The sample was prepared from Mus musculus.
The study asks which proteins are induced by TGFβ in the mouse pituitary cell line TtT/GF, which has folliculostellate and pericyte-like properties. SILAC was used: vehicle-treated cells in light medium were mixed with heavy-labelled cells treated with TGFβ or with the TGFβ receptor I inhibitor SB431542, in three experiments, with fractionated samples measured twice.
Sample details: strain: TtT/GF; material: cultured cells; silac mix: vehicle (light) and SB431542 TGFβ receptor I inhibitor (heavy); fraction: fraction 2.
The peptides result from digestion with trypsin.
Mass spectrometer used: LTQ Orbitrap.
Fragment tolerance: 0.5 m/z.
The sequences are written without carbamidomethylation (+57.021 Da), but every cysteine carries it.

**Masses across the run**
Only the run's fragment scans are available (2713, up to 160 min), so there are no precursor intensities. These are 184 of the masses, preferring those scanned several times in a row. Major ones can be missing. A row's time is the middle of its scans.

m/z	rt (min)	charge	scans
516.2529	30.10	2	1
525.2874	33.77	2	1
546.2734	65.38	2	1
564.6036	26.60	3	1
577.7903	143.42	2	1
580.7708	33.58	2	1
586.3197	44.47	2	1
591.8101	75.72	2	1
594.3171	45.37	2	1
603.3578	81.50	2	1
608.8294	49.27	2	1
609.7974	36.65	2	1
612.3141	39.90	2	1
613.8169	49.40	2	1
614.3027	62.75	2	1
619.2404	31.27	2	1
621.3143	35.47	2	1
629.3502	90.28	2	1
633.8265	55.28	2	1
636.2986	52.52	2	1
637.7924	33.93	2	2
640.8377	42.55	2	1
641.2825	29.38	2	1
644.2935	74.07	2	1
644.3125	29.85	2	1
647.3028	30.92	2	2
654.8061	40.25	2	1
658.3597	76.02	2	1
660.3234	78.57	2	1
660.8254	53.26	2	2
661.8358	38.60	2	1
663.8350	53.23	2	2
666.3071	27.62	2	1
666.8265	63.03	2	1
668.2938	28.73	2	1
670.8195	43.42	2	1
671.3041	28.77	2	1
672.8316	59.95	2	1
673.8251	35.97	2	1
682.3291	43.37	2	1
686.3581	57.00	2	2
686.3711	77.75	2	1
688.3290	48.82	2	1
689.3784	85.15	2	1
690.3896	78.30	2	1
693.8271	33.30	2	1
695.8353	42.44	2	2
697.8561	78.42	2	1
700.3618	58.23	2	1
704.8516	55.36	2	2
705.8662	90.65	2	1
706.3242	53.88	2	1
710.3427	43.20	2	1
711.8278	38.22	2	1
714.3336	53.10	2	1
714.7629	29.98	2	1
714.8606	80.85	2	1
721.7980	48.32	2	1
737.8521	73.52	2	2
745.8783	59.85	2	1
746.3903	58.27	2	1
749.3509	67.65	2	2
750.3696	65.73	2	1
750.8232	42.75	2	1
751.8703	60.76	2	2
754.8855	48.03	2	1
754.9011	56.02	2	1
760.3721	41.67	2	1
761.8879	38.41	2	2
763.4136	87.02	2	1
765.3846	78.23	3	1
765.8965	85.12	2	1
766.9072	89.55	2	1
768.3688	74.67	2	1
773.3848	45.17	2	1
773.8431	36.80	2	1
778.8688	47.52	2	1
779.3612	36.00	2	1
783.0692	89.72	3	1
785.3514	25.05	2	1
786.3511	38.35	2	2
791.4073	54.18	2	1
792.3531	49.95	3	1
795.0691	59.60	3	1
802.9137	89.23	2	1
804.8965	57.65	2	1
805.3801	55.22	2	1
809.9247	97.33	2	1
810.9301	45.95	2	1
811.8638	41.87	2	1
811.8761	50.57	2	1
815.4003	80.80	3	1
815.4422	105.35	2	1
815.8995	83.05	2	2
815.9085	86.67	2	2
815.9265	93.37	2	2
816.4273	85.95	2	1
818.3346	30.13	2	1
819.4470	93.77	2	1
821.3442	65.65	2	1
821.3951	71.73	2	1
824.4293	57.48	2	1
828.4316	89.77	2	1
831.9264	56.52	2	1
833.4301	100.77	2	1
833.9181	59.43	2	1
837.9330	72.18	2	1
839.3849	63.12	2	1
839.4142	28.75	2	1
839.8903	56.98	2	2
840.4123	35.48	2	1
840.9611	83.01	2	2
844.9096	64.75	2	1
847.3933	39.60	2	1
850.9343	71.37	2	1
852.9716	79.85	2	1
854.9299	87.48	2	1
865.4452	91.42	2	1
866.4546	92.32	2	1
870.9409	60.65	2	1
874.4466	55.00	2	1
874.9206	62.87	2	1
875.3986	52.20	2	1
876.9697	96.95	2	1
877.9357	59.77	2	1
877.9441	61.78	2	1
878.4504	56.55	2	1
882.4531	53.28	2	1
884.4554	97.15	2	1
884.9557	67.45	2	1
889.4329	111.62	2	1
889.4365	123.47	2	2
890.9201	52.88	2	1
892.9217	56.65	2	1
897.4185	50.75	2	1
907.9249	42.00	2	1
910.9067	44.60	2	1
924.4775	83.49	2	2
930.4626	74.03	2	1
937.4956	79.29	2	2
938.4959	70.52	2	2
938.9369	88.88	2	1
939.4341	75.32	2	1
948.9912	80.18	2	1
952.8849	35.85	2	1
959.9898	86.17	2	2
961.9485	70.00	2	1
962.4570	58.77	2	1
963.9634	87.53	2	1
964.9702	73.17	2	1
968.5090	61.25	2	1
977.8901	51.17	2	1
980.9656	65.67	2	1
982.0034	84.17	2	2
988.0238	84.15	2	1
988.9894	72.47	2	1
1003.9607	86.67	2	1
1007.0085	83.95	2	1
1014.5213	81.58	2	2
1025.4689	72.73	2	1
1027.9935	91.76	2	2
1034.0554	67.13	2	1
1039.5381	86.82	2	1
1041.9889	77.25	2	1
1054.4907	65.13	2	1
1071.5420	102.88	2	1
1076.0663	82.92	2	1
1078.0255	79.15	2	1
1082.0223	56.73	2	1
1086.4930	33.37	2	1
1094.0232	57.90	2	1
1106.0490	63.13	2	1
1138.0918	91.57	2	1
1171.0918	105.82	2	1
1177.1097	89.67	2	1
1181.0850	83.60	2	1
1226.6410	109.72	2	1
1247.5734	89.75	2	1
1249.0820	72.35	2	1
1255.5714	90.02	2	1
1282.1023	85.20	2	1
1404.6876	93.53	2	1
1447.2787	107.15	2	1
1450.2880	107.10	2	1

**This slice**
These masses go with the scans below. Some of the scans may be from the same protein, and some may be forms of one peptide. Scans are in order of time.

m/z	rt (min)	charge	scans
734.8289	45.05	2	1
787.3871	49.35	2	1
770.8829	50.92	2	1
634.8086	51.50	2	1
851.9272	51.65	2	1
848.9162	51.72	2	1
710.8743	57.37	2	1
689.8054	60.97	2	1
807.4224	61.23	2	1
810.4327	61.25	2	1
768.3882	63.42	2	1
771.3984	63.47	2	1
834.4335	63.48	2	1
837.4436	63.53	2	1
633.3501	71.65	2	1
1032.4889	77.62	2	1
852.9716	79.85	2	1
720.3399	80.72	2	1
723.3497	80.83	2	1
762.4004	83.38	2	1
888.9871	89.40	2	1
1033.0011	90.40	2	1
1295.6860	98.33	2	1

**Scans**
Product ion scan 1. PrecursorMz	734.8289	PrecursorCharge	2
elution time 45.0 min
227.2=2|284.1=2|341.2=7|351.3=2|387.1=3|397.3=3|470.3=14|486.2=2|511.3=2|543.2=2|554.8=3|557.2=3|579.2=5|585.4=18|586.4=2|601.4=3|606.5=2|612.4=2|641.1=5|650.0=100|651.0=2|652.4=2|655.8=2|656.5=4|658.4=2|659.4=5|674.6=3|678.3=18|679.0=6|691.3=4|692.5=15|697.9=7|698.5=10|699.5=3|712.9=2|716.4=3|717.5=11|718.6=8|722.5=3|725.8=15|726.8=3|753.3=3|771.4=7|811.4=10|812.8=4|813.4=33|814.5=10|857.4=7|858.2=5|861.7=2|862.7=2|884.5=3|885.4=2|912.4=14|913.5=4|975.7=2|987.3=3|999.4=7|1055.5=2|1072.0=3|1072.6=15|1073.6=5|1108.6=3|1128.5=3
Fragment assignments: y2+ at 341.2 | b4+ at 397.3 | y3+ at 470.3 | b5+ at 557.2 | y4+ at 585.4 | y4+ isotope at 586.4 | y9++ at 601.4 | y10++ at 650.0 | b6+ at 656.5 | y11++ at 678.3 | y5+ at 698.5 | y5+ isotope at 699.5 | precursor-H2O++ at 725.8 | b7-H2O+ at 753.3 | b7+ at 771.4 | y6+ at 813.4 | y6+ isotope at 814.5 | b8+ at 884.5 | b8+ isotope at 885.4 | y7+ at 912.4 | y7+ isotope at 913.5 | b9+ at 999.4 | y8+ at 1072.6 | y8+ isotope at 1073.6 | b10+ at 1128.5
Best hit: IGPECVDIDECR[+6.0201]
Match probability: 99%
Protein: EGF-containing fibulin-like extracellular matrix protein 2 (Efemp2, Q9WVJ9)

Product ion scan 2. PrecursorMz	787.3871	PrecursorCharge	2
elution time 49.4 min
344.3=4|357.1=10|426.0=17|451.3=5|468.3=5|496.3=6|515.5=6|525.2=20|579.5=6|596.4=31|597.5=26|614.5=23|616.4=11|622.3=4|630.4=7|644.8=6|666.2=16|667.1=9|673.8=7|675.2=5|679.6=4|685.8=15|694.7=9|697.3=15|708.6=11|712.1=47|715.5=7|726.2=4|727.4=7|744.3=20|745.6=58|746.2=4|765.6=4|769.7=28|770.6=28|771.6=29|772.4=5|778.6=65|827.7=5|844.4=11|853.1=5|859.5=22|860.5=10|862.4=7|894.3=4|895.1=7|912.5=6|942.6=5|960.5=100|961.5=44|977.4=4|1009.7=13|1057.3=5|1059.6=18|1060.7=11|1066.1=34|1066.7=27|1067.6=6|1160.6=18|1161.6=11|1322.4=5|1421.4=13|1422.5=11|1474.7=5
Fragment assignments: y4+ at 496.3 | b5+ at 515.5 | b6-H2O+ at 596.4 | b6+ at 614.5 | y11++ at 644.8 | y12++ at 694.7 | b7-H2O+ at 697.3 | y6+ at 712.1 | b7+ at 715.5 | precursor-H2O++ at 778.6 | b8-H2O+ at 844.4 | y7+ at 859.5 | y7+ isotope at 860.5 | b8+ at 862.4 | y8-H2O+ at 942.6 | y8+ at 960.5 | y8+ isotope at 961.5 | b9+ at 977.4 | y9+ at 1059.6 | y9+ isotope at 1060.7 | y10+ at 1160.6 | y10+ isotope at 1161.6
Best hit: GEVQTVTFDTDEVK[+6.0201]
Match probability: 99%
Protein: Collagen alpha-1(XII) chain (Col12a1, Q60847)

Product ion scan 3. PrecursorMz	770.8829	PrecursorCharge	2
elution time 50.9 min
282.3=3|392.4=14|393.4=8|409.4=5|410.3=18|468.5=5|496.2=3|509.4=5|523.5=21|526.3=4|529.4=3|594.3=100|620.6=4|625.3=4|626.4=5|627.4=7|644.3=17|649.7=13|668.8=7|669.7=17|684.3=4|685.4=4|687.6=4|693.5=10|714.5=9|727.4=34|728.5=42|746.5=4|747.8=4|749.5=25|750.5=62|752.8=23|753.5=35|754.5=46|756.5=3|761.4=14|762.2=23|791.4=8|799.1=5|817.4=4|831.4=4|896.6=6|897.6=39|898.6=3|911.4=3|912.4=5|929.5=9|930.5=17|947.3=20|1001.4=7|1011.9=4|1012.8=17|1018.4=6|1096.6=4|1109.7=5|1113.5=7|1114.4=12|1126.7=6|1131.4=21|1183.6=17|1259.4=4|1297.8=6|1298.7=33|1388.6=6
Fragment assignments: y2+ at 282.3 | y3-H2O+ at 392.4 | y3+ at 410.3 | y4+ at 523.5 | b5+ at 529.4 | y5+ at 594.3 | b6-H2O+ at 626.4 | b6-NH3+ at 627.4 | b6+ at 644.3 | y12++ at 649.7 | y6+ at 693.5 | y13++ at 714.5 | y7+ at 750.5 | precursor-H2O++ at 762.2 | b7+ at 791.4 | b8-NH3+ at 831.4 | y8+ at 897.6 | y8+ isotope at 898.6 | b9-H2O+ at 929.5 | b9-NH3+ at 930.5 | b9+ at 947.3 | b10-NH3+ at 1001.4 | y9+ at 1012.8 | b10+ at 1018.4 | y10-NH3+ at 1109.7 | b11-H2O+ at 1113.5 | y10+ at 1126.7 | y11+ at 1183.6 | y12+ at 1298.7 | b13+ at 1388.6
Best hit: IEDGNDFGVAIQEK[+6.0201]
Match probability: 99%
Protein: Proteasome activator complex subunit 2 (Psme2, P97372)

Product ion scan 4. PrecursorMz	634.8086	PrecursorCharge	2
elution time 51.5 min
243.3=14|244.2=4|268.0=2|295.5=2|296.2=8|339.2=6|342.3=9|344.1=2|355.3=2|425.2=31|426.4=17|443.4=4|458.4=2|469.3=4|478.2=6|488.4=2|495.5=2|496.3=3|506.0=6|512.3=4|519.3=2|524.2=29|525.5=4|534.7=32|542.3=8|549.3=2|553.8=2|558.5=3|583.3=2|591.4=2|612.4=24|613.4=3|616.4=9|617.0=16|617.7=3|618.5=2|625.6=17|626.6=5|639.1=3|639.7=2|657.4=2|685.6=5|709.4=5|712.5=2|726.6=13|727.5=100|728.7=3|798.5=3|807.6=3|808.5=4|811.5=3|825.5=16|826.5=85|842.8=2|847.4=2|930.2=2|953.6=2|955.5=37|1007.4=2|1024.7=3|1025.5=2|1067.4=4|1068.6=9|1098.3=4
Fragment assignments: b3-H2O+ at 296.2 | y3+ at 339.2 | b4-H2O+ at 425.2 | b4+ at 443.4 | b5-H2O+ at 524.2 | y9++ at 534.7 | b5+ at 542.3 | y5+ at 612.4 | y5+ isotope at 613.4 | precursor-H2O++ at 625.6 | b6+ at 657.4 | y6-H2O+ at 709.4 | y6+ at 727.5 | y7-H2O+ at 808.5 | b7-H2O+ at 825.5 | y7+ at 826.5 | y8+ at 955.5 | y9+ at 1068.6
Best hit: EALEVDWSGEK[+6.0201]
Match probability: 99%
Protein: SUMO-activating enzyme subunit 1 (Sae1, Q9R1T2)

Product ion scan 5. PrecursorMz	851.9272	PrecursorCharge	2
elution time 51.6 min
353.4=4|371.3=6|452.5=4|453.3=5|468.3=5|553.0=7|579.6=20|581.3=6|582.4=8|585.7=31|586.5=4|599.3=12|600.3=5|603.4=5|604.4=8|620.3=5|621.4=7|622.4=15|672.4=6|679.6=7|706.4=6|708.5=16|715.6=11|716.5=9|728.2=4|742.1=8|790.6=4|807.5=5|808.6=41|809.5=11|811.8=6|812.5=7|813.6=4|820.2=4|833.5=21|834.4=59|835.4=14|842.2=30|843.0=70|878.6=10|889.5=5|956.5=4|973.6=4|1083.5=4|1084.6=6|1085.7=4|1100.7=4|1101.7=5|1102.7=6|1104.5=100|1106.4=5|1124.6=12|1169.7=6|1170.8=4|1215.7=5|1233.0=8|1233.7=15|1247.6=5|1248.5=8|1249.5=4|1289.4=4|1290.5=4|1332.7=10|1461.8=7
Fragment assignments: b3+ at 371.3 | b4-H2O+ at 452.5 | b4-NH3+ at 453.3 | y10++ at 553.0 | y5+ at 579.6 | b5-H2O+ at 581.3 | b5-NH3+ at 582.4 | b5+ at 599.3 | b5+ isotope at 600.3 | y6+ at 708.5 | b7-H2O+ at 807.5 | b7-NH3+ at 808.6 | b7-NH3+ isotope at 809.5 | precursor-H2O++ at 843.0 | y8+ at 878.6 | y10+ at 1104.5 | b10+ at 1124.6 | y11-H2O+ at 1215.7 | y11+ at 1233.7 | y12+ at 1332.7 | y13+ at 1461.8
Best hit: QLEVEPEGLEPEAEK[+6.0201]
Match probability: 99%
Protein: Lon protease homolog, mitochondrial (Lonp1, Q8CGK3)

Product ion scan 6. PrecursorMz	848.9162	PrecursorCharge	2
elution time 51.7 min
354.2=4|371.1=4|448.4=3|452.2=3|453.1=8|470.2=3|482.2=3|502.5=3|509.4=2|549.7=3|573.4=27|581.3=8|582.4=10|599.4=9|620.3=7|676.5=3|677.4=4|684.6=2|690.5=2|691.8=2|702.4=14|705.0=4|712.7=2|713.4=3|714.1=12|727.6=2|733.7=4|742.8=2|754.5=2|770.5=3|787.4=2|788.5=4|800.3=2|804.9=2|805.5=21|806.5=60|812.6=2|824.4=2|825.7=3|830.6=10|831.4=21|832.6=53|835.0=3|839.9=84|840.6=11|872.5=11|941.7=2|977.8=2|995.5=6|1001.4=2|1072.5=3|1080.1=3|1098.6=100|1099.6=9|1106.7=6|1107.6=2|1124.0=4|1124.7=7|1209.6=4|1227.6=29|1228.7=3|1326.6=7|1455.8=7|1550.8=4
Compared with scan 5, the neutral mass is about 6.02 Da lighter. Recurring here: that scan's b5+ and b10+. Shifted by that mass: scan 5's y5+ to 573.4, y6+ to 702.4, y8+ to 872.5, y10+ to 1098.6, y11+ to 1227.6.
Fragment assignments: b3-NH3+ at 354.2 | b4-H2O+ at 452.2 | b4+ at 470.2 | y5+ at 573.4 | b5-H2O+ at 581.3 | b5-NH3+ at 582.4 | b5+ at 599.4 | y6+ at 702.4 | precursor-H2O++ at 839.9 | y8+ at 872.5 | b9+ at 995.5 | y9+ at 1001.4 | y10+ at 1098.6 | y10+ isotope at 1099.6 | b10-H2O+ at 1106.7 | b10+ at 1124.7 | y11-H2O+ at 1209.6 | y11+ at 1227.6 | y11+ isotope at 1228.7 | y12+ at 1326.6 | y13+ at 1455.8 | b14+ at 1550.8
Best hit: QLEVEPEGLEPEAEK
Match probability: 99%
Protein: Lon protease homolog, mitochondrial (Lonp1, Q8CGK3)

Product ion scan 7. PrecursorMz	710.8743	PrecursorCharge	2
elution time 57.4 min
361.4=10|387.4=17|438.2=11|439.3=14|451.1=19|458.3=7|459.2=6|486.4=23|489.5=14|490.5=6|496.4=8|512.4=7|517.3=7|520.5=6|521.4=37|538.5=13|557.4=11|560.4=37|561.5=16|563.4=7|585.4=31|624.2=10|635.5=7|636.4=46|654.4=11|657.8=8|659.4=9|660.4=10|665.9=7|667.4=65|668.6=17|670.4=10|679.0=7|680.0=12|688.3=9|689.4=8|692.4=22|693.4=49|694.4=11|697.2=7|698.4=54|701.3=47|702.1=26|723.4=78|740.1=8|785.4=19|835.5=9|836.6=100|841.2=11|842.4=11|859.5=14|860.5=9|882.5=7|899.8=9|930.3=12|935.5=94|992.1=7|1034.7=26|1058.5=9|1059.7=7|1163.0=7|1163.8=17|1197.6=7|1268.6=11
Fragment assignments: b3+ at 387.4 | a4+ at 458.3 | b4+ at 486.4 | y5+ at 521.4 | a5+ at 557.4 | b5+ at 585.4 | y6+ at 636.4 | b6+ at 698.4 | precursor-H2O++ at 702.1 | y7+ at 723.4 | b7+ at 785.4 | y8+ at 836.6 | b8-H2O+ at 882.5 | y9+ at 935.5 | y10+ at 1034.7 | y11+ at 1163.8 | b11+ at 1197.6 | b12+ at 1268.6
Best hit: WAEVVLSDPEAAK[+6.0201]
Match probability: 99%
Protein: Lysosomal acid glucosylceramidase (Gba1, P17439)

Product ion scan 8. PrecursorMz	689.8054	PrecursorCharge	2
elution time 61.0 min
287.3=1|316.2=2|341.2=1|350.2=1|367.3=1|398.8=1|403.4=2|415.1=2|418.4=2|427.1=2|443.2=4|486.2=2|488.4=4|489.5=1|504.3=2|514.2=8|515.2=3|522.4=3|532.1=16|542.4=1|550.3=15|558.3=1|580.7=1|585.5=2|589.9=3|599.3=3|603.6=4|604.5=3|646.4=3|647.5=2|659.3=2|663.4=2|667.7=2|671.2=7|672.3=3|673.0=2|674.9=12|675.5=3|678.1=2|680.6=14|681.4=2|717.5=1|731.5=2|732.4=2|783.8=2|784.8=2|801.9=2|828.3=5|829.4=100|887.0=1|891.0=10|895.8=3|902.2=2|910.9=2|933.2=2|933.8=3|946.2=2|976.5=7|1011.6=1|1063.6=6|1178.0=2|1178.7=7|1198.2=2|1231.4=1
Fragment assignments: b3+ at 316.2 | y3+ at 488.4 | y3+ isotope at 489.5 | a5+ at 522.4 | y8++ or b5-H2O+ at 532.1 | b5+ at 550.3 | y9++ at 589.9 | y10++ at 646.4 | precursor-H2O++ at 680.6 | y6+ at 829.4 | y7+ at 976.5 | y8+ at 1063.6 | y9+ at 1178.7
Best hit: SLDSFPEDFCR[+6.0201]
Match probability: 99%
Protein: N-terminal kinase-like protein (Scyl1, Q9EQC5)

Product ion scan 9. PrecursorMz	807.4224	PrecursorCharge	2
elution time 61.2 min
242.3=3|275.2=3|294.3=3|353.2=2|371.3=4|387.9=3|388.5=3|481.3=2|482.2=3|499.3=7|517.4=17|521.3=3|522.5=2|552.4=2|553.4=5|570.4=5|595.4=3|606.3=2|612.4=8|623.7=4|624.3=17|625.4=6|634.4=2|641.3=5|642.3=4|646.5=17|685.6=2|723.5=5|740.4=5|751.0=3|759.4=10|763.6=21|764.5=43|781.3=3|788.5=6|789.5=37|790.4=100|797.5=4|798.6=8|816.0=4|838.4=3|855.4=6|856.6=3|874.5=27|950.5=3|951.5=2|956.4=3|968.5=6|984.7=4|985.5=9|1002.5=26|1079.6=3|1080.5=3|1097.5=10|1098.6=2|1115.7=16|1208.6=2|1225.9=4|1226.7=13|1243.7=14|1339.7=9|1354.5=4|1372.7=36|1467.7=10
Fragment assignments: b2+ at 242.3 | y2+ at 275.2 | b3-H2O+ at 353.2 | b4-H2O+ at 481.3 | b4-NH3+ at 482.2 | y4+ at 517.4 | b5-NH3+ at 595.4 | b5+ at 612.4 | y5+ at 646.5 | b6-NH3+ at 723.5 | b6+ at 740.4 | y12++ at 751.0 | y6+ at 759.4 | b7-NH3+ at 838.4 | b7+ at 855.4 | y7+ at 874.5 | b8-H2O+ at 950.5 | b8+ at 968.5 | y8-NH3+ at 985.5 | y8+ at 1002.5 | b9-H2O+ at 1079.6 | b9-NH3+ at 1080.5 | b9+ at 1097.5 | y9+ at 1115.7 | b10-H2O+ at 1208.6 | b10+ or y10-NH3+ at 1226.7 | y10+ at 1243.7 | b11+ at 1339.7 | y11+ at 1372.7 | b12+ at 1467.7
Best hit: LQEQLQDLEELQK
Match probability: 99%
Protein: Nuclear mitotic apparatus protein 1 (Numa1, E9Q7G0)

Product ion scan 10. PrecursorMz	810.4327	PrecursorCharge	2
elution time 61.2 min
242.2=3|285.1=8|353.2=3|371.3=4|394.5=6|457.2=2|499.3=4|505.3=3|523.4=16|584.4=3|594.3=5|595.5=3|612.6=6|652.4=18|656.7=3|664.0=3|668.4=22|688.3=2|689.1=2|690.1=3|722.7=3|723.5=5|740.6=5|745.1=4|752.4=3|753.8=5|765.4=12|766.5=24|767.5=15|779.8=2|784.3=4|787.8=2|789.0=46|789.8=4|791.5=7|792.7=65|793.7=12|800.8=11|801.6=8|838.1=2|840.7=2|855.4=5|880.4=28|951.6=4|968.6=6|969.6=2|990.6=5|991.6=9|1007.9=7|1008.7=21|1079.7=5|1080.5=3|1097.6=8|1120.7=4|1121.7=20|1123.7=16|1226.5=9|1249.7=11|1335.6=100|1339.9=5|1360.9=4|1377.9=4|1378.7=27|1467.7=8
Against scan 9, this peptide measures about 6.02 Da heavier. Recurring here: that scan's b2+, b7+, b8+, b9+ and b12+. Moved by the same mass: that scan's y4+ to 523.4, y5+ to 652.4, y6+ to 765.4, y7+ to 880.4, y8+ to 1008.7.
Fragment assignments: b2+ at 242.2 | b3-H2O+ at 353.2 | b3+ at 371.3 | b4+ at 499.3 | y4-H2O+ at 505.3 | y4+ at 523.4 | a5+ at 584.4 | b5-H2O+ at 594.3 | y5+ at 652.4 | b6-NH3+ at 723.5 | y12++ at 753.8 | y6+ at 765.4 | b7+ at 855.4 | y7+ at 880.4 | b8-NH3+ at 951.6 | b8+ at 968.6 | b8+ isotope at 969.6 | y8-H2O+ at 990.6 | y8+ at 1008.7 | b9+ at 1097.6 | y9+ at 1121.7 | b10+ at 1226.5 | y10+ at 1249.7 | y11+ at 1378.7 | b12+ at 1467.7
Best hit: LQEQLQDLEELQK[+6.0201]
Match probability: 99%
Protein: Nuclear mitotic apparatus protein 1 (Numa1, E9Q7G0)

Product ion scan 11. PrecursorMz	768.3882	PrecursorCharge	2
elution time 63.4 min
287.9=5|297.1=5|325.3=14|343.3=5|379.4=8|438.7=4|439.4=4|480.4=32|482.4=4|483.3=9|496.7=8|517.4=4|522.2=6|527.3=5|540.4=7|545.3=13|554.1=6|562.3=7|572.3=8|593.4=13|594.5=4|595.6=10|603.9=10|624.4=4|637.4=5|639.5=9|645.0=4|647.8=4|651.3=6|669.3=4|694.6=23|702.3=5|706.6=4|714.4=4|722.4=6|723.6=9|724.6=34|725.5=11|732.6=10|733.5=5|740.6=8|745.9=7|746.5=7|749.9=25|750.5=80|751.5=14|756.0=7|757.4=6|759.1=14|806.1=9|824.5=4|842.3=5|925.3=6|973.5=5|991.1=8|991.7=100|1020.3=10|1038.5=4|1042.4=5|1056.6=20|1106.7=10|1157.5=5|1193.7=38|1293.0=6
Fragment assignments: b3-H2O+ at 325.3 | b3+ at 343.3 | y3+ at 379.4 | y4+ at 480.4 | a5+ at 517.4 | b5-H2O+ at 527.3 | b5+ at 545.3 | y10++ at 554.1 | y5+ at 593.4 | y5+ isotope at 594.5 | b6-H2O+ at 624.4 | y6+ at 694.6 | b8-H2O+ at 824.5 | y9+ at 991.7 | b10+ at 1056.6 | y10+ at 1106.7 | y11+ at 1193.7
Best hit: ENVSDPSLTITFGR
Match probability: 99%
Protein: Lysosome-associated membrane glycoprotein 1 (Lamp1, P11438)

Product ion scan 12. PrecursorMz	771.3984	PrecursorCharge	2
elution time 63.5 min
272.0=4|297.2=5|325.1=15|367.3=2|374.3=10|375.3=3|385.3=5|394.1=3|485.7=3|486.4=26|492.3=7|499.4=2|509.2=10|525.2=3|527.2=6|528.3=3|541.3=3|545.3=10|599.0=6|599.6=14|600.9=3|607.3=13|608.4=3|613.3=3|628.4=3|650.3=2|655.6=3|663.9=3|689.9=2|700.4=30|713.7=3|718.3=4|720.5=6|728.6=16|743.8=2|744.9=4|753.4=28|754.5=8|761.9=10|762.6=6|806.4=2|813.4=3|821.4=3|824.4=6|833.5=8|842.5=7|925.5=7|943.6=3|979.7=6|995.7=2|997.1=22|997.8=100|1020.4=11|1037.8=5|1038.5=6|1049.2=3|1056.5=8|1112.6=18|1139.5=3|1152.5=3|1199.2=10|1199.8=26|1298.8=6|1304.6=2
Compared with scan 11, this peptide measures about 6.02 Da heavier. The peaks in common include scan 11's b5+ and b10+. Shifted by that mass: scan 11's y3+ to 385.3, y4+ to 486.4, y5+ to 599.6, y6+ to 700.4, y9+ to 997.8.
Fragment assignments: b3-H2O+ at 325.1 | y3-H2O+ at 367.3 | y3+ at 385.3 | y4+ at 486.4 | y9++ at 499.4 | b5-H2O+ at 527.2 | b5+ at 545.3 | y5+ at 599.6 | y6+ at 700.4 | precursor-H2O++ at 762.6 | y7+ at 813.4 | b8-H2O+ at 824.4 | b8+ at 842.5 | b9-H2O+ at 925.5 | b9+ at 943.6 | y9-H2O+ at 979.7 | y9+ at 997.8 | b10-H2O+ at 1038.5 | b10+ at 1056.5 | y10+ at 1112.6 | b11-H2O+ at 1139.5 | y11+ at 1199.8 | y12+ at 1298.8 | b12+ at 1304.6
Best hit: ENVSDPSLTITFGR[+6.0201]
Match probability: 99%
Protein: Lysosome-associated membrane glycoprotein 1 (Lamp1, P11438)

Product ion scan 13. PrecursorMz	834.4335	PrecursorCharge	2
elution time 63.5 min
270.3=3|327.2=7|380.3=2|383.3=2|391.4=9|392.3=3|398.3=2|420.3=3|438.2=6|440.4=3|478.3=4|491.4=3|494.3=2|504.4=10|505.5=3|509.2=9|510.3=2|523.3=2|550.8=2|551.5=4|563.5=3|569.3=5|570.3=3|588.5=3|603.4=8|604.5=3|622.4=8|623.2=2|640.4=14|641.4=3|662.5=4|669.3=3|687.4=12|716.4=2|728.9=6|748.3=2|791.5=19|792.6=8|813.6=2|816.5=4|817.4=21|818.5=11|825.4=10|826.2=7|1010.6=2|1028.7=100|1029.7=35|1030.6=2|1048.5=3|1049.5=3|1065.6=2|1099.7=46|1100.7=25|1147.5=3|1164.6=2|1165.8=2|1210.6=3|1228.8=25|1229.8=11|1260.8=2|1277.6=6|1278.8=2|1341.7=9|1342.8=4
Fragment assignments: b4+ at 327.2 | y3+ at 391.4 | y3+ isotope at 392.3 | b5+ at 440.4 | y4+ at 504.4 | y4+ isotope at 505.5 | b6+ at 569.3 | y5+ at 603.4 | y5+ isotope at 604.5 | b7-H2O+ at 622.4 | b7-H2O+ isotope at 623.2 | b7+ at 640.4 | b7+ isotope at 641.4 | y6+ at 716.4 | y13++ at 728.9 | precursor-H2O++ at 825.4 | y9+ at 1028.7 | y9+ isotope at 1029.7 | b11-NH3+ at 1048.5 | b11+ at 1065.6 | y10+ at 1099.7 | y10+ isotope at 1100.7 | b12+ at 1164.6 | b12+ isotope at 1165.8 | y11+ at 1228.8 | y11+ isotope at 1229.8 | b13-NH3+ at 1260.8 | b13+ at 1277.6 | y12+ at 1341.7 | y12+ isotope at 1342.8
Best hit: GPGDLEAPTNLVISER
Match probability: 99%
Protein: Collagen alpha-1(XII) chain (Col12a1, Q60847)

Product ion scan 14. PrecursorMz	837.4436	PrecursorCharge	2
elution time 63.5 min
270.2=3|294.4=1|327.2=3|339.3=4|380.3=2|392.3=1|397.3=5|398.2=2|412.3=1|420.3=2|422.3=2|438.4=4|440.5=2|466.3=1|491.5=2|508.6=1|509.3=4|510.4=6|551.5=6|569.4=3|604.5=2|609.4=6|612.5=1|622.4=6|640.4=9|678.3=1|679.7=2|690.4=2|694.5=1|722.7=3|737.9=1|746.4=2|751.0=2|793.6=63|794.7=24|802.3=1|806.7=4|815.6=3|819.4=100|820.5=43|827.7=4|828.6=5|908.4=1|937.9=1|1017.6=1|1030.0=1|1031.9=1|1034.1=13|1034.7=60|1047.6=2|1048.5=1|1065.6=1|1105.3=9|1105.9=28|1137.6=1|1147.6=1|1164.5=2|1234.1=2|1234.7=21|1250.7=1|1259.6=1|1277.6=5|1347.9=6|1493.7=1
Relative to scan 13, this peptide measures about 6.02 Da heavier. Shared peaks include that scan's b4+, b5+, b6+, b7+, b12+ and b13+. Shifted by that mass: scan 13's y3+ to 397.3, y4+ to 510.4, y5+ to 609.4, y6+ to 722.7, y9+ to 1034.7.
Fragment assignments: b4+ at 327.2 | y3+ at 397.3 | b5-H2O+ at 422.3 | b5+ at 440.5 | y4+ at 510.4 | b6-H2O+ at 551.5 | b6+ at 569.4 | y5+ at 609.4 | b7-H2O+ at 622.4 | b7+ at 640.4 | y6+ at 722.7 | y7-NH3+ at 819.4 | y7-NH3+ isotope at 820.5 | precursor-H2O++ at 828.6 | y9+ at 1034.7 | y10+ at 1105.9 | b12+ at 1164.5 | y11+ at 1234.7 | b13+ at 1277.6
Best hit: GPGDLEAPTNLVISER[+6.0201]
Match probability: 99%
Protein: Collagen alpha-1(XII) chain (Col12a1, Q60847)

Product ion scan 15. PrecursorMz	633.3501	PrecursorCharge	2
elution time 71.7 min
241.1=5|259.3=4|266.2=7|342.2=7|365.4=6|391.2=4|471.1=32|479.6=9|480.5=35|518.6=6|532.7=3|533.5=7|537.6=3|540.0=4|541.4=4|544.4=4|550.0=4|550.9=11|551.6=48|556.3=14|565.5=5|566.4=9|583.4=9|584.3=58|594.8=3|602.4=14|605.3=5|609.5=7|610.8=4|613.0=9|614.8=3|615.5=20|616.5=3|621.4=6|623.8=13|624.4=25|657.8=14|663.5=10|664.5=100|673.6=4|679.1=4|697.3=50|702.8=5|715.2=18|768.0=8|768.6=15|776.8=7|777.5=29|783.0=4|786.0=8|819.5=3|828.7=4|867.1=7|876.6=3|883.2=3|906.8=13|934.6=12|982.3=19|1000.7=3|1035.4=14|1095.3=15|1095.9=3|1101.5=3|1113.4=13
Fragment assignments: y2+ at 266.2 | b3-H2O+ at 342.2 | y3+ at 365.4 | b4-H2O+ at 471.1 | y4+ at 480.5 | y5-H2O+ at 533.5 | y5+ at 551.6 | b5-H2O+ at 584.3 | b5+ at 602.4 | precursor-H2O++ at 624.4 | y6+ at 664.5 | b6-H2O+ at 697.3 | b6+ at 715.2 | b7-H2O+ at 768.6 | y7+ at 777.5 | y8+ at 906.8 | b9+ at 1000.7 | y9+ at 1035.4 | b10+ at 1113.4
Best hit: ETEEILADVLK[+6.0201]
Match probability: 99%
Protein: Eukaryotic translation initiation factor 6 (Eif6, O55135)

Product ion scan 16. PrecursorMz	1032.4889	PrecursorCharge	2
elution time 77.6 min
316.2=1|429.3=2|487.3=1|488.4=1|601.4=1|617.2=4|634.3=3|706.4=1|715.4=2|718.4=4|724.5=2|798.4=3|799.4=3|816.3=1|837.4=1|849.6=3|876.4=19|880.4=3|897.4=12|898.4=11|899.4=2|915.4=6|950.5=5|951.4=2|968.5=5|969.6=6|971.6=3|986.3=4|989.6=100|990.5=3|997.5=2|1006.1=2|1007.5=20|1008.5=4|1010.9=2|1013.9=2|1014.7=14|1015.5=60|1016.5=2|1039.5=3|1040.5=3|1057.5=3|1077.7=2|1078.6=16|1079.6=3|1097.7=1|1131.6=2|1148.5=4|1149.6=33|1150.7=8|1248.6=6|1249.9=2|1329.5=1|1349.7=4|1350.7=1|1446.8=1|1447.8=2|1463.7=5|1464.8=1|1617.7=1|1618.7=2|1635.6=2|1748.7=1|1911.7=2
Fragment assignments: y2+ at 316.2 | y3+ at 429.3 | b7+ at 715.4 | y6+ at 718.4 | b8-H2O+ at 798.4 | b8+ at 816.3 | y7+ at 849.6 | b9-H2O+ at 897.4 | b9+ at 915.4 | y8+ at 950.5 | y8+ isotope at 951.4 | b10-NH3+ at 969.6 | b10+ at 986.3 | y9+ at 1007.5 | y9+ isotope at 1008.5 | b11-H2O+ at 1039.5 | b11+ at 1057.5 | y10+ at 1078.6 | y10+ isotope at 1079.6 | y11-H2O+ at 1131.6 | y11+ at 1149.6 | y11+ isotope at 1150.7 | y12+ at 1248.6 | y13+ at 1349.7 | y13+ isotope at 1350.7 | y14+ at 1463.7 | y14+ isotope at 1464.8 | b17-H2O+ at 1617.7 | b17-NH3+ at 1618.7
Best hit: GAEDDLNTVAAGTMTGMLYK[+6.0201]
Match probability: 99%
Protein: Mitochondrial import inner membrane translocase subunit Tim23 (Timm23, Q9WTQ8)

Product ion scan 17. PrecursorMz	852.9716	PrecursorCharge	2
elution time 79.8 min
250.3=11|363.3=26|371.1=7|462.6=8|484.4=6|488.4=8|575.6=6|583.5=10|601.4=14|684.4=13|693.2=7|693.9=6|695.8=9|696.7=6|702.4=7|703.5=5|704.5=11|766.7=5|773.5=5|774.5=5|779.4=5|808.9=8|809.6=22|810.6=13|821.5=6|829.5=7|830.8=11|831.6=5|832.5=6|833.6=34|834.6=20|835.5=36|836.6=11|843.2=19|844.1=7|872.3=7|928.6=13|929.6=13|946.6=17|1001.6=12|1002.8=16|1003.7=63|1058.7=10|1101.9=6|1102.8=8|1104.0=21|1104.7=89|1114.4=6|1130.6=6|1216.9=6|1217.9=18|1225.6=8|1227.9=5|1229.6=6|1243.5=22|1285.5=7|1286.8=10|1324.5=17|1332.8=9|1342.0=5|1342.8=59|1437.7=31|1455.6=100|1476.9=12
Fragment assignments: y2+ at 250.3 | y3+ at 363.3 | y4+ at 462.6 | b5+ at 488.4 | y5+ at 575.6 | b6-H2O+ at 583.5 | b6+ at 601.4 | b7-H2O+ at 684.4 | b7+ at 702.4 | y6+ at 704.5 | y7+ at 833.6 | y7+ isotope at 834.6 | y8-H2O+ at 928.6 | y8+ at 946.6 | b10+ at 1001.6 | y9+ at 1003.7 | y10+ at 1104.7 | b11+ at 1130.6 | y11+ at 1217.9 | b12-H2O+ at 1225.6 | y12+ at 1332.8 | b13+ at 1342.8 | b14+ at 1455.6 | y14+ at 1476.9
Best hit: VEGSDITGIEEIVIPK[+6.0201]
Match probability: 99%
Protein: Small ribosomal subunit protein mS39 (Ptcd3, Q14C51)

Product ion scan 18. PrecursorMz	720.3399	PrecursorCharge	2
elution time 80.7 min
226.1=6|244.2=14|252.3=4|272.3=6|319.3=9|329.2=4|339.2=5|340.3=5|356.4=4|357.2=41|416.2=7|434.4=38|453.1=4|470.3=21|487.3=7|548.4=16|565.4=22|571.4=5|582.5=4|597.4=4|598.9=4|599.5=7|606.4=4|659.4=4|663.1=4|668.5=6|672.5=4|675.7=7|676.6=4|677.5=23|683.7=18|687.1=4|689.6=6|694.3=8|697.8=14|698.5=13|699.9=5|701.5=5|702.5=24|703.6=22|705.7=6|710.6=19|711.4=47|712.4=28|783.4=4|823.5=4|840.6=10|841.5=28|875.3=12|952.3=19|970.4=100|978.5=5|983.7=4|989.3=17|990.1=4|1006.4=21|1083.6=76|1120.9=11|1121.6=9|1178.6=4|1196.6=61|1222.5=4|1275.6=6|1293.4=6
Fragment assignments: b2-H2O+ at 226.1 | b2+ at 244.2 | y3+ at 319.3 | a3+ at 329.2 | b3-H2O+ at 339.2 | b3+ at 357.2 | y4-H2O+ at 416.2 | y4+ at 434.4 | b4+ at 470.3 | y5-NH3+ at 548.4 | y5+ at 565.4 | a5+ at 571.4 | b5-NH3+ at 582.5 | y10++ at 598.9 | b5+ at 599.5 | y6-H2O+ at 694.3 | b6-H2O+ at 710.6 | precursor-H2O++ at 711.4 | y7-H2O+ at 823.5 | y7+ at 841.5 | b7+ at 875.3 | y8-H2O+ at 952.3 | y8+ at 970.4 | a8+ at 978.5 | b8+ at 1006.4 | y9+ at 1083.6 | b9+ at 1121.6 | y10-H2O+ at 1178.6 | y10+ at 1196.6 | b10+ at 1222.5 | b11-H2O+ at 1275.6
Best hit: NELLEEFMDTAK
Match probability: 99%
Protein: Small ribosomal subunit protein mS39 (Ptcd3, Q14C51)

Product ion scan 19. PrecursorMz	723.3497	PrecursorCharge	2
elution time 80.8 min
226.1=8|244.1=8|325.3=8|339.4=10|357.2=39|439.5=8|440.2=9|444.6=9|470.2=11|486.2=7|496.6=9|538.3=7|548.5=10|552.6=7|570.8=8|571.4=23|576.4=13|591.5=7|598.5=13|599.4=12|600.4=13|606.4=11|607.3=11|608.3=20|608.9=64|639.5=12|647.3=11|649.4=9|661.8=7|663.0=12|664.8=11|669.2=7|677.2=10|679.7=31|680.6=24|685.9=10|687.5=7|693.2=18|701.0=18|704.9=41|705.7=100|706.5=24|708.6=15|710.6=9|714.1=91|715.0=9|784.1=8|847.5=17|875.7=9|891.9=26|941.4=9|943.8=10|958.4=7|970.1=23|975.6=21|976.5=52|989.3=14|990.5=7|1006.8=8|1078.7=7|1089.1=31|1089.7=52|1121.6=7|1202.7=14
Relative to scan 18, this peptide measures about 6.02 Da heavier. The peaks in common include that scan's b2+, b3+, b4+, b5+ and b9+. Moved by the same mass: that scan's y3+ to 325.3, y4+ to 440.2, y5+ to 571.4, y7+ to 847.5, y8+ to 976.5.
Fragment assignments: b2-H2O+ at 226.1 | b2+ at 244.1 | y3+ at 325.3 | b3+ at 357.2 | y4+ at 440.2 | b4+ at 470.2 | y5+ at 571.4 | b5+ at 599.4 | precursor-H2O++ at 714.1 | y7+ at 847.5 | y8-H2O+ at 958.4 | y8+ at 976.5 | y9+ at 1089.7 | b9+ at 1121.6 | y10+ at 1202.7
Best hit: NELLEEFMDTAK[+6.0201]
Match probability: 99%
Protein: Small ribosomal subunit protein mS39 (Ptcd3, Q14C51)

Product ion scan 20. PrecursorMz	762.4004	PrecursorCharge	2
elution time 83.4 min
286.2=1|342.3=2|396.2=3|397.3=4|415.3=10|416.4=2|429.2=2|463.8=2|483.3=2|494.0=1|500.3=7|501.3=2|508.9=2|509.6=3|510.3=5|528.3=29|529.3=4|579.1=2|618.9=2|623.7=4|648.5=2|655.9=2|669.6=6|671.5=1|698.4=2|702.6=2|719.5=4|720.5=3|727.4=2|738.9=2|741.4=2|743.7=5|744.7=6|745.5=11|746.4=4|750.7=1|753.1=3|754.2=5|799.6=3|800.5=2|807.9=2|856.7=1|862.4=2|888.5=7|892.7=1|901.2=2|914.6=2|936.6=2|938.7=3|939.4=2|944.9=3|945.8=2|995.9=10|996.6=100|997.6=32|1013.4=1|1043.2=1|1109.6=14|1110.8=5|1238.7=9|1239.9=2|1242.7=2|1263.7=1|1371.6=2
Fragment assignments: b4-H2O+ at 397.3 | b4+ at 415.3 | b4+ isotope at 416.4 | a5+ at 500.3 | b5-H2O+ at 510.3 | b5+ at 528.3 | b5+ isotope at 529.3 | y11++ at 669.6 | y8+ at 996.6 | y8+ isotope at 997.6 | y9+ at 1109.6 | y9+ isotope at 1110.8 | y10+ at 1238.7 | b11+ at 1242.7 | b12+ at 1371.6
Best hit: ADVEIPFEEVLEK[+6.0201]
Match probability: 99%
Protein: Wolframin (Wfs1, P56695)

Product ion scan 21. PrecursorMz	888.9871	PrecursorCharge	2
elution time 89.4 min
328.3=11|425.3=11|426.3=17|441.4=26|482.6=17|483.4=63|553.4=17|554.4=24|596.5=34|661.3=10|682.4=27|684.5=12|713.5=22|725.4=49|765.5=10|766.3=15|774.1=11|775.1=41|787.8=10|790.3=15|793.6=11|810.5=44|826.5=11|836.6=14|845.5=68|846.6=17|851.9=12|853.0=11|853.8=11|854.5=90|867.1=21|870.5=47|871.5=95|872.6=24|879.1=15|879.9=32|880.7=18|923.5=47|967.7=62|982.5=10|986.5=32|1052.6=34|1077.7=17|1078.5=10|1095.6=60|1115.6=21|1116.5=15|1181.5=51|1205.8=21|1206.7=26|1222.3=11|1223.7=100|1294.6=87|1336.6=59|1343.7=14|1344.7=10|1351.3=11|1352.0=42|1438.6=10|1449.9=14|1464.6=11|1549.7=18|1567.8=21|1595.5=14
Fragment assignments: b3+ at 328.3 | y4+ at 426.3 | b4+ at 441.4 | y5+ at 483.4 | b5+ at 554.4 | y6+ at 596.5 | b6+ at 682.4 | y7+ at 725.4 | y14++ at 775.1 | b7-NH3+ at 793.6 | b7+ at 810.5 | y8+ at 854.5 | precursor-H2O++ at 879.9 | b8+ at 923.5 | y9+ at 967.7 | b9+ at 1052.6 | y10-H2O+ at 1077.7 | y10-H2O+ isotope at 1078.5 | y10+ at 1095.6 | b10+ at 1181.5 | y11-H2O+ at 1205.8 | y11-NH3+ at 1206.7 | y11+ at 1223.7 | b11+ at 1294.6 | y12+ at 1336.6 | b12+ at 1352.0 | y13+ at 1449.9 | b14+ at 1567.8
Best hit: IDVLLQQIEELGSEGK[+6.0201]
Match probability: 99%
Protein: Luc7-like protein 3 (Luc7l3, Q5SUF2)

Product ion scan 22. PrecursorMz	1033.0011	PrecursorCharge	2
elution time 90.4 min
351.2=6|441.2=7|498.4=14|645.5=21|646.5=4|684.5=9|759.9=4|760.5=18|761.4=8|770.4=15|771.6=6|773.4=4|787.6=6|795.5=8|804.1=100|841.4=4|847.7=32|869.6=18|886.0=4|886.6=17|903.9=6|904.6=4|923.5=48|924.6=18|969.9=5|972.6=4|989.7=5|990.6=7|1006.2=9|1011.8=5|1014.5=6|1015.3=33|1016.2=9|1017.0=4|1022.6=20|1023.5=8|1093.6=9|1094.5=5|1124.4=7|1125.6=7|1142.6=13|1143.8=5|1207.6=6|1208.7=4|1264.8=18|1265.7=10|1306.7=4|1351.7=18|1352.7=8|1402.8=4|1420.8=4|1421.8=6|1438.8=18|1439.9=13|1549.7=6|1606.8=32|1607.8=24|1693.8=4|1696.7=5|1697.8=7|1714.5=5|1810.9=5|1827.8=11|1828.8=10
Fragment assignments: y3+ at 351.2 | b4-H2O+ at 441.2 | y4+ at 498.4 | y5+ at 645.5 | y5+ isotope at 646.5 | y6+ at 760.5 | y6+ isotope at 761.4 | a8+ at 773.4 | y15++ at 804.1 | b9-NH3+ at 841.4 | y16++ at 847.7 | y17++ at 903.9 | y7+ at 923.5 | y7+ isotope at 924.6 | b10+ at 972.6 | y8+ at 1022.6 | y8+ isotope at 1023.5 | y9+ at 1093.6 | y9+ isotope at 1094.5 | b12+ at 1142.6 | b12+ isotope at 1143.8 | y10+ at 1207.6 | y10+ isotope at 1208.7 | y11+ at 1264.8 | y11+ isotope at 1265.7 | y12+ at 1351.7 | y12+ isotope at 1352.7 | b14-H2O+ at 1402.8 | y13-NH3+ at 1421.8 | y13+ at 1438.8 | y13+ isotope at 1439.9 | b15-H2O+ at 1549.7 | y15+ at 1606.8 | y15+ isotope at 1607.8 | y16+ at 1693.8 | b16-H2O+ at 1696.7 | b16-NH3+ at 1697.8 | b17-NH3+ at 1810.9 | b17+ at 1827.8 | b17+ isotope at 1828.8
Best hit: EELSPASSGNAVYDFFIGR[+6.0201]
Match probability: 99%
Protein: Delta(14)-sterol reductase LBR (Lbr, Q3U9G9)

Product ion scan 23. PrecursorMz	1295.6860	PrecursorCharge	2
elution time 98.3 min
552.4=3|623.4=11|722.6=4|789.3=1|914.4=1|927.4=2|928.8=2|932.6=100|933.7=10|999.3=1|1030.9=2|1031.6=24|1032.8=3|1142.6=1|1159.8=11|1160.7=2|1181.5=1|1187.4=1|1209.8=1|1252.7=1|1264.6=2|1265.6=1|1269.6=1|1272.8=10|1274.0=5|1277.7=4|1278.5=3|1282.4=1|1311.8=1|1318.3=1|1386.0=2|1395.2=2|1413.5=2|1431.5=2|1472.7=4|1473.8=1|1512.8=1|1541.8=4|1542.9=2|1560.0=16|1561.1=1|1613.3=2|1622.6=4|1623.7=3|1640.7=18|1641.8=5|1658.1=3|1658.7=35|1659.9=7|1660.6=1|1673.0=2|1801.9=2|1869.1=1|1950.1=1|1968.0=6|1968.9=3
Fragment assignments: y5+ at 552.4 | y6+ at 623.4 | y7+ at 722.6 | y9+ at 932.6 | y9+ isotope at 933.7 | y10+ or b9+ at 1031.6 | y11+ at 1159.8 | y11+ isotope at 1160.7 | y12+ at 1272.8 | b13-H2O+ at 1413.5 | b13+ at 1431.5 | y14+ at 1472.7 | y14+ isotope at 1473.8 | y15+ at 1560.0 | y15+ isotope at 1561.1 | b15-H2O+ at 1640.7 | b15+ at 1658.7 | b15+ isotope at 1659.9 | b18+ at 1968.0 | b18+ isotope at 1968.9
Best hit: TSIEDQDELSSLLQVPLVAGTVNR[+6.0201]
Match probability: 99%
Protein: Eukaryotic translation initiation factor 6 (Eif6, O55135)

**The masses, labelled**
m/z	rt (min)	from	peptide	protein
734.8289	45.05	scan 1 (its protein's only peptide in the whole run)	IGPECVDIDECR[+6.0201]	Efemp2 (rests on one peptide)
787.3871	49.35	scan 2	GEVQTVTFDTDEVK[+6.0201]	Col12a1
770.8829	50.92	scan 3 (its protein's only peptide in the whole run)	IEDGNDFGVAIQEK[+6.0201]	Psme2 (rests on one peptide)
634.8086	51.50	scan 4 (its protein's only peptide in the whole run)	EALEVDWSGEK[+6.0201]	Sae1 (rests on one peptide)
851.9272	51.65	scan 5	QLEVEPEGLEPEAEK[+6.0201]	Lonp1
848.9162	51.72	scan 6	QLEVEPEGLEPEAEK	Lonp1
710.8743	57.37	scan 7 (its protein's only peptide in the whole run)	WAEVVLSDPEAAK[+6.0201]	Gba1 (rests on one peptide)
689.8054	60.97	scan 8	SLDSFPEDFCR[+6.0201]	Scyl1
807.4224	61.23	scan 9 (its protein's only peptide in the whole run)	LQEQLQDLEELQK	Numa1 (rests on one peptide)
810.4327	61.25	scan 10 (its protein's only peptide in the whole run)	LQEQLQDLEELQK[+6.0201]	Numa1 (rests on one peptide)
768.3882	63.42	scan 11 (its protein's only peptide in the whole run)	ENVSDPSLTITFGR	Lamp1 (rests on one peptide)
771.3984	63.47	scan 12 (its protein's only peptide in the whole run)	ENVSDPSLTITFGR[+6.0201]	Lamp1 (rests on one peptide)
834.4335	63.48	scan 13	GPGDLEAPTNLVISER	Col12a1
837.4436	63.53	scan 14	GPGDLEAPTNLVISER[+6.0201]	Col12a1
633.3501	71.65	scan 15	ETEEILADVLK[+6.0201]	Eif6
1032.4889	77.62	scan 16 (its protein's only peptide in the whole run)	GAEDDLNTVAAGTMTGMLYK[+6.0201]	Timm23 (rests on one peptide)
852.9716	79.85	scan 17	VEGSDITGIEEIVIPK[+6.0201]	Ptcd3
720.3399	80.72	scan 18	NELLEEFMDTAK	Ptcd3
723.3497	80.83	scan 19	NELLEEFMDTAK[+6.0201]	Ptcd3
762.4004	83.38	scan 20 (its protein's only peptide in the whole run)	ADVEIPFEEVLEK[+6.0201]	Wfs1 (rests on one peptide)
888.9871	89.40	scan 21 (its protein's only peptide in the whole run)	IDVLLQQIEELGSEGK[+6.0201]	Luc7l3 (rests on one peptide)
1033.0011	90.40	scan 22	EELSPASSGNAVYDFFIGR[+6.0201]	Lbr
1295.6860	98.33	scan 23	TSIEDQDELSSLLQVPLVAGTVNR[+6.0201]	Eif6

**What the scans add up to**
- Scans 2, 13 and 14: 2 peptides of Collagen alpha-1(XII) chain (Col12a1, Q60847). These scans cover residues 1381-1396 and 2630-2643 of its 3120 residues.
- Scans 15 and 23: 2 peptides of Eukaryotic translation initiation factor 6 (Eif6, O55135). These scans cover residues 124-134 and 165-188 of its 245 residues.
- Scans 17, 18 and 19: 2 peptides of Small ribosomal subunit protein mS39 (Ptcd3, Q14C51). These scans cover residues 47-62 and 608-619 of its 685 residues.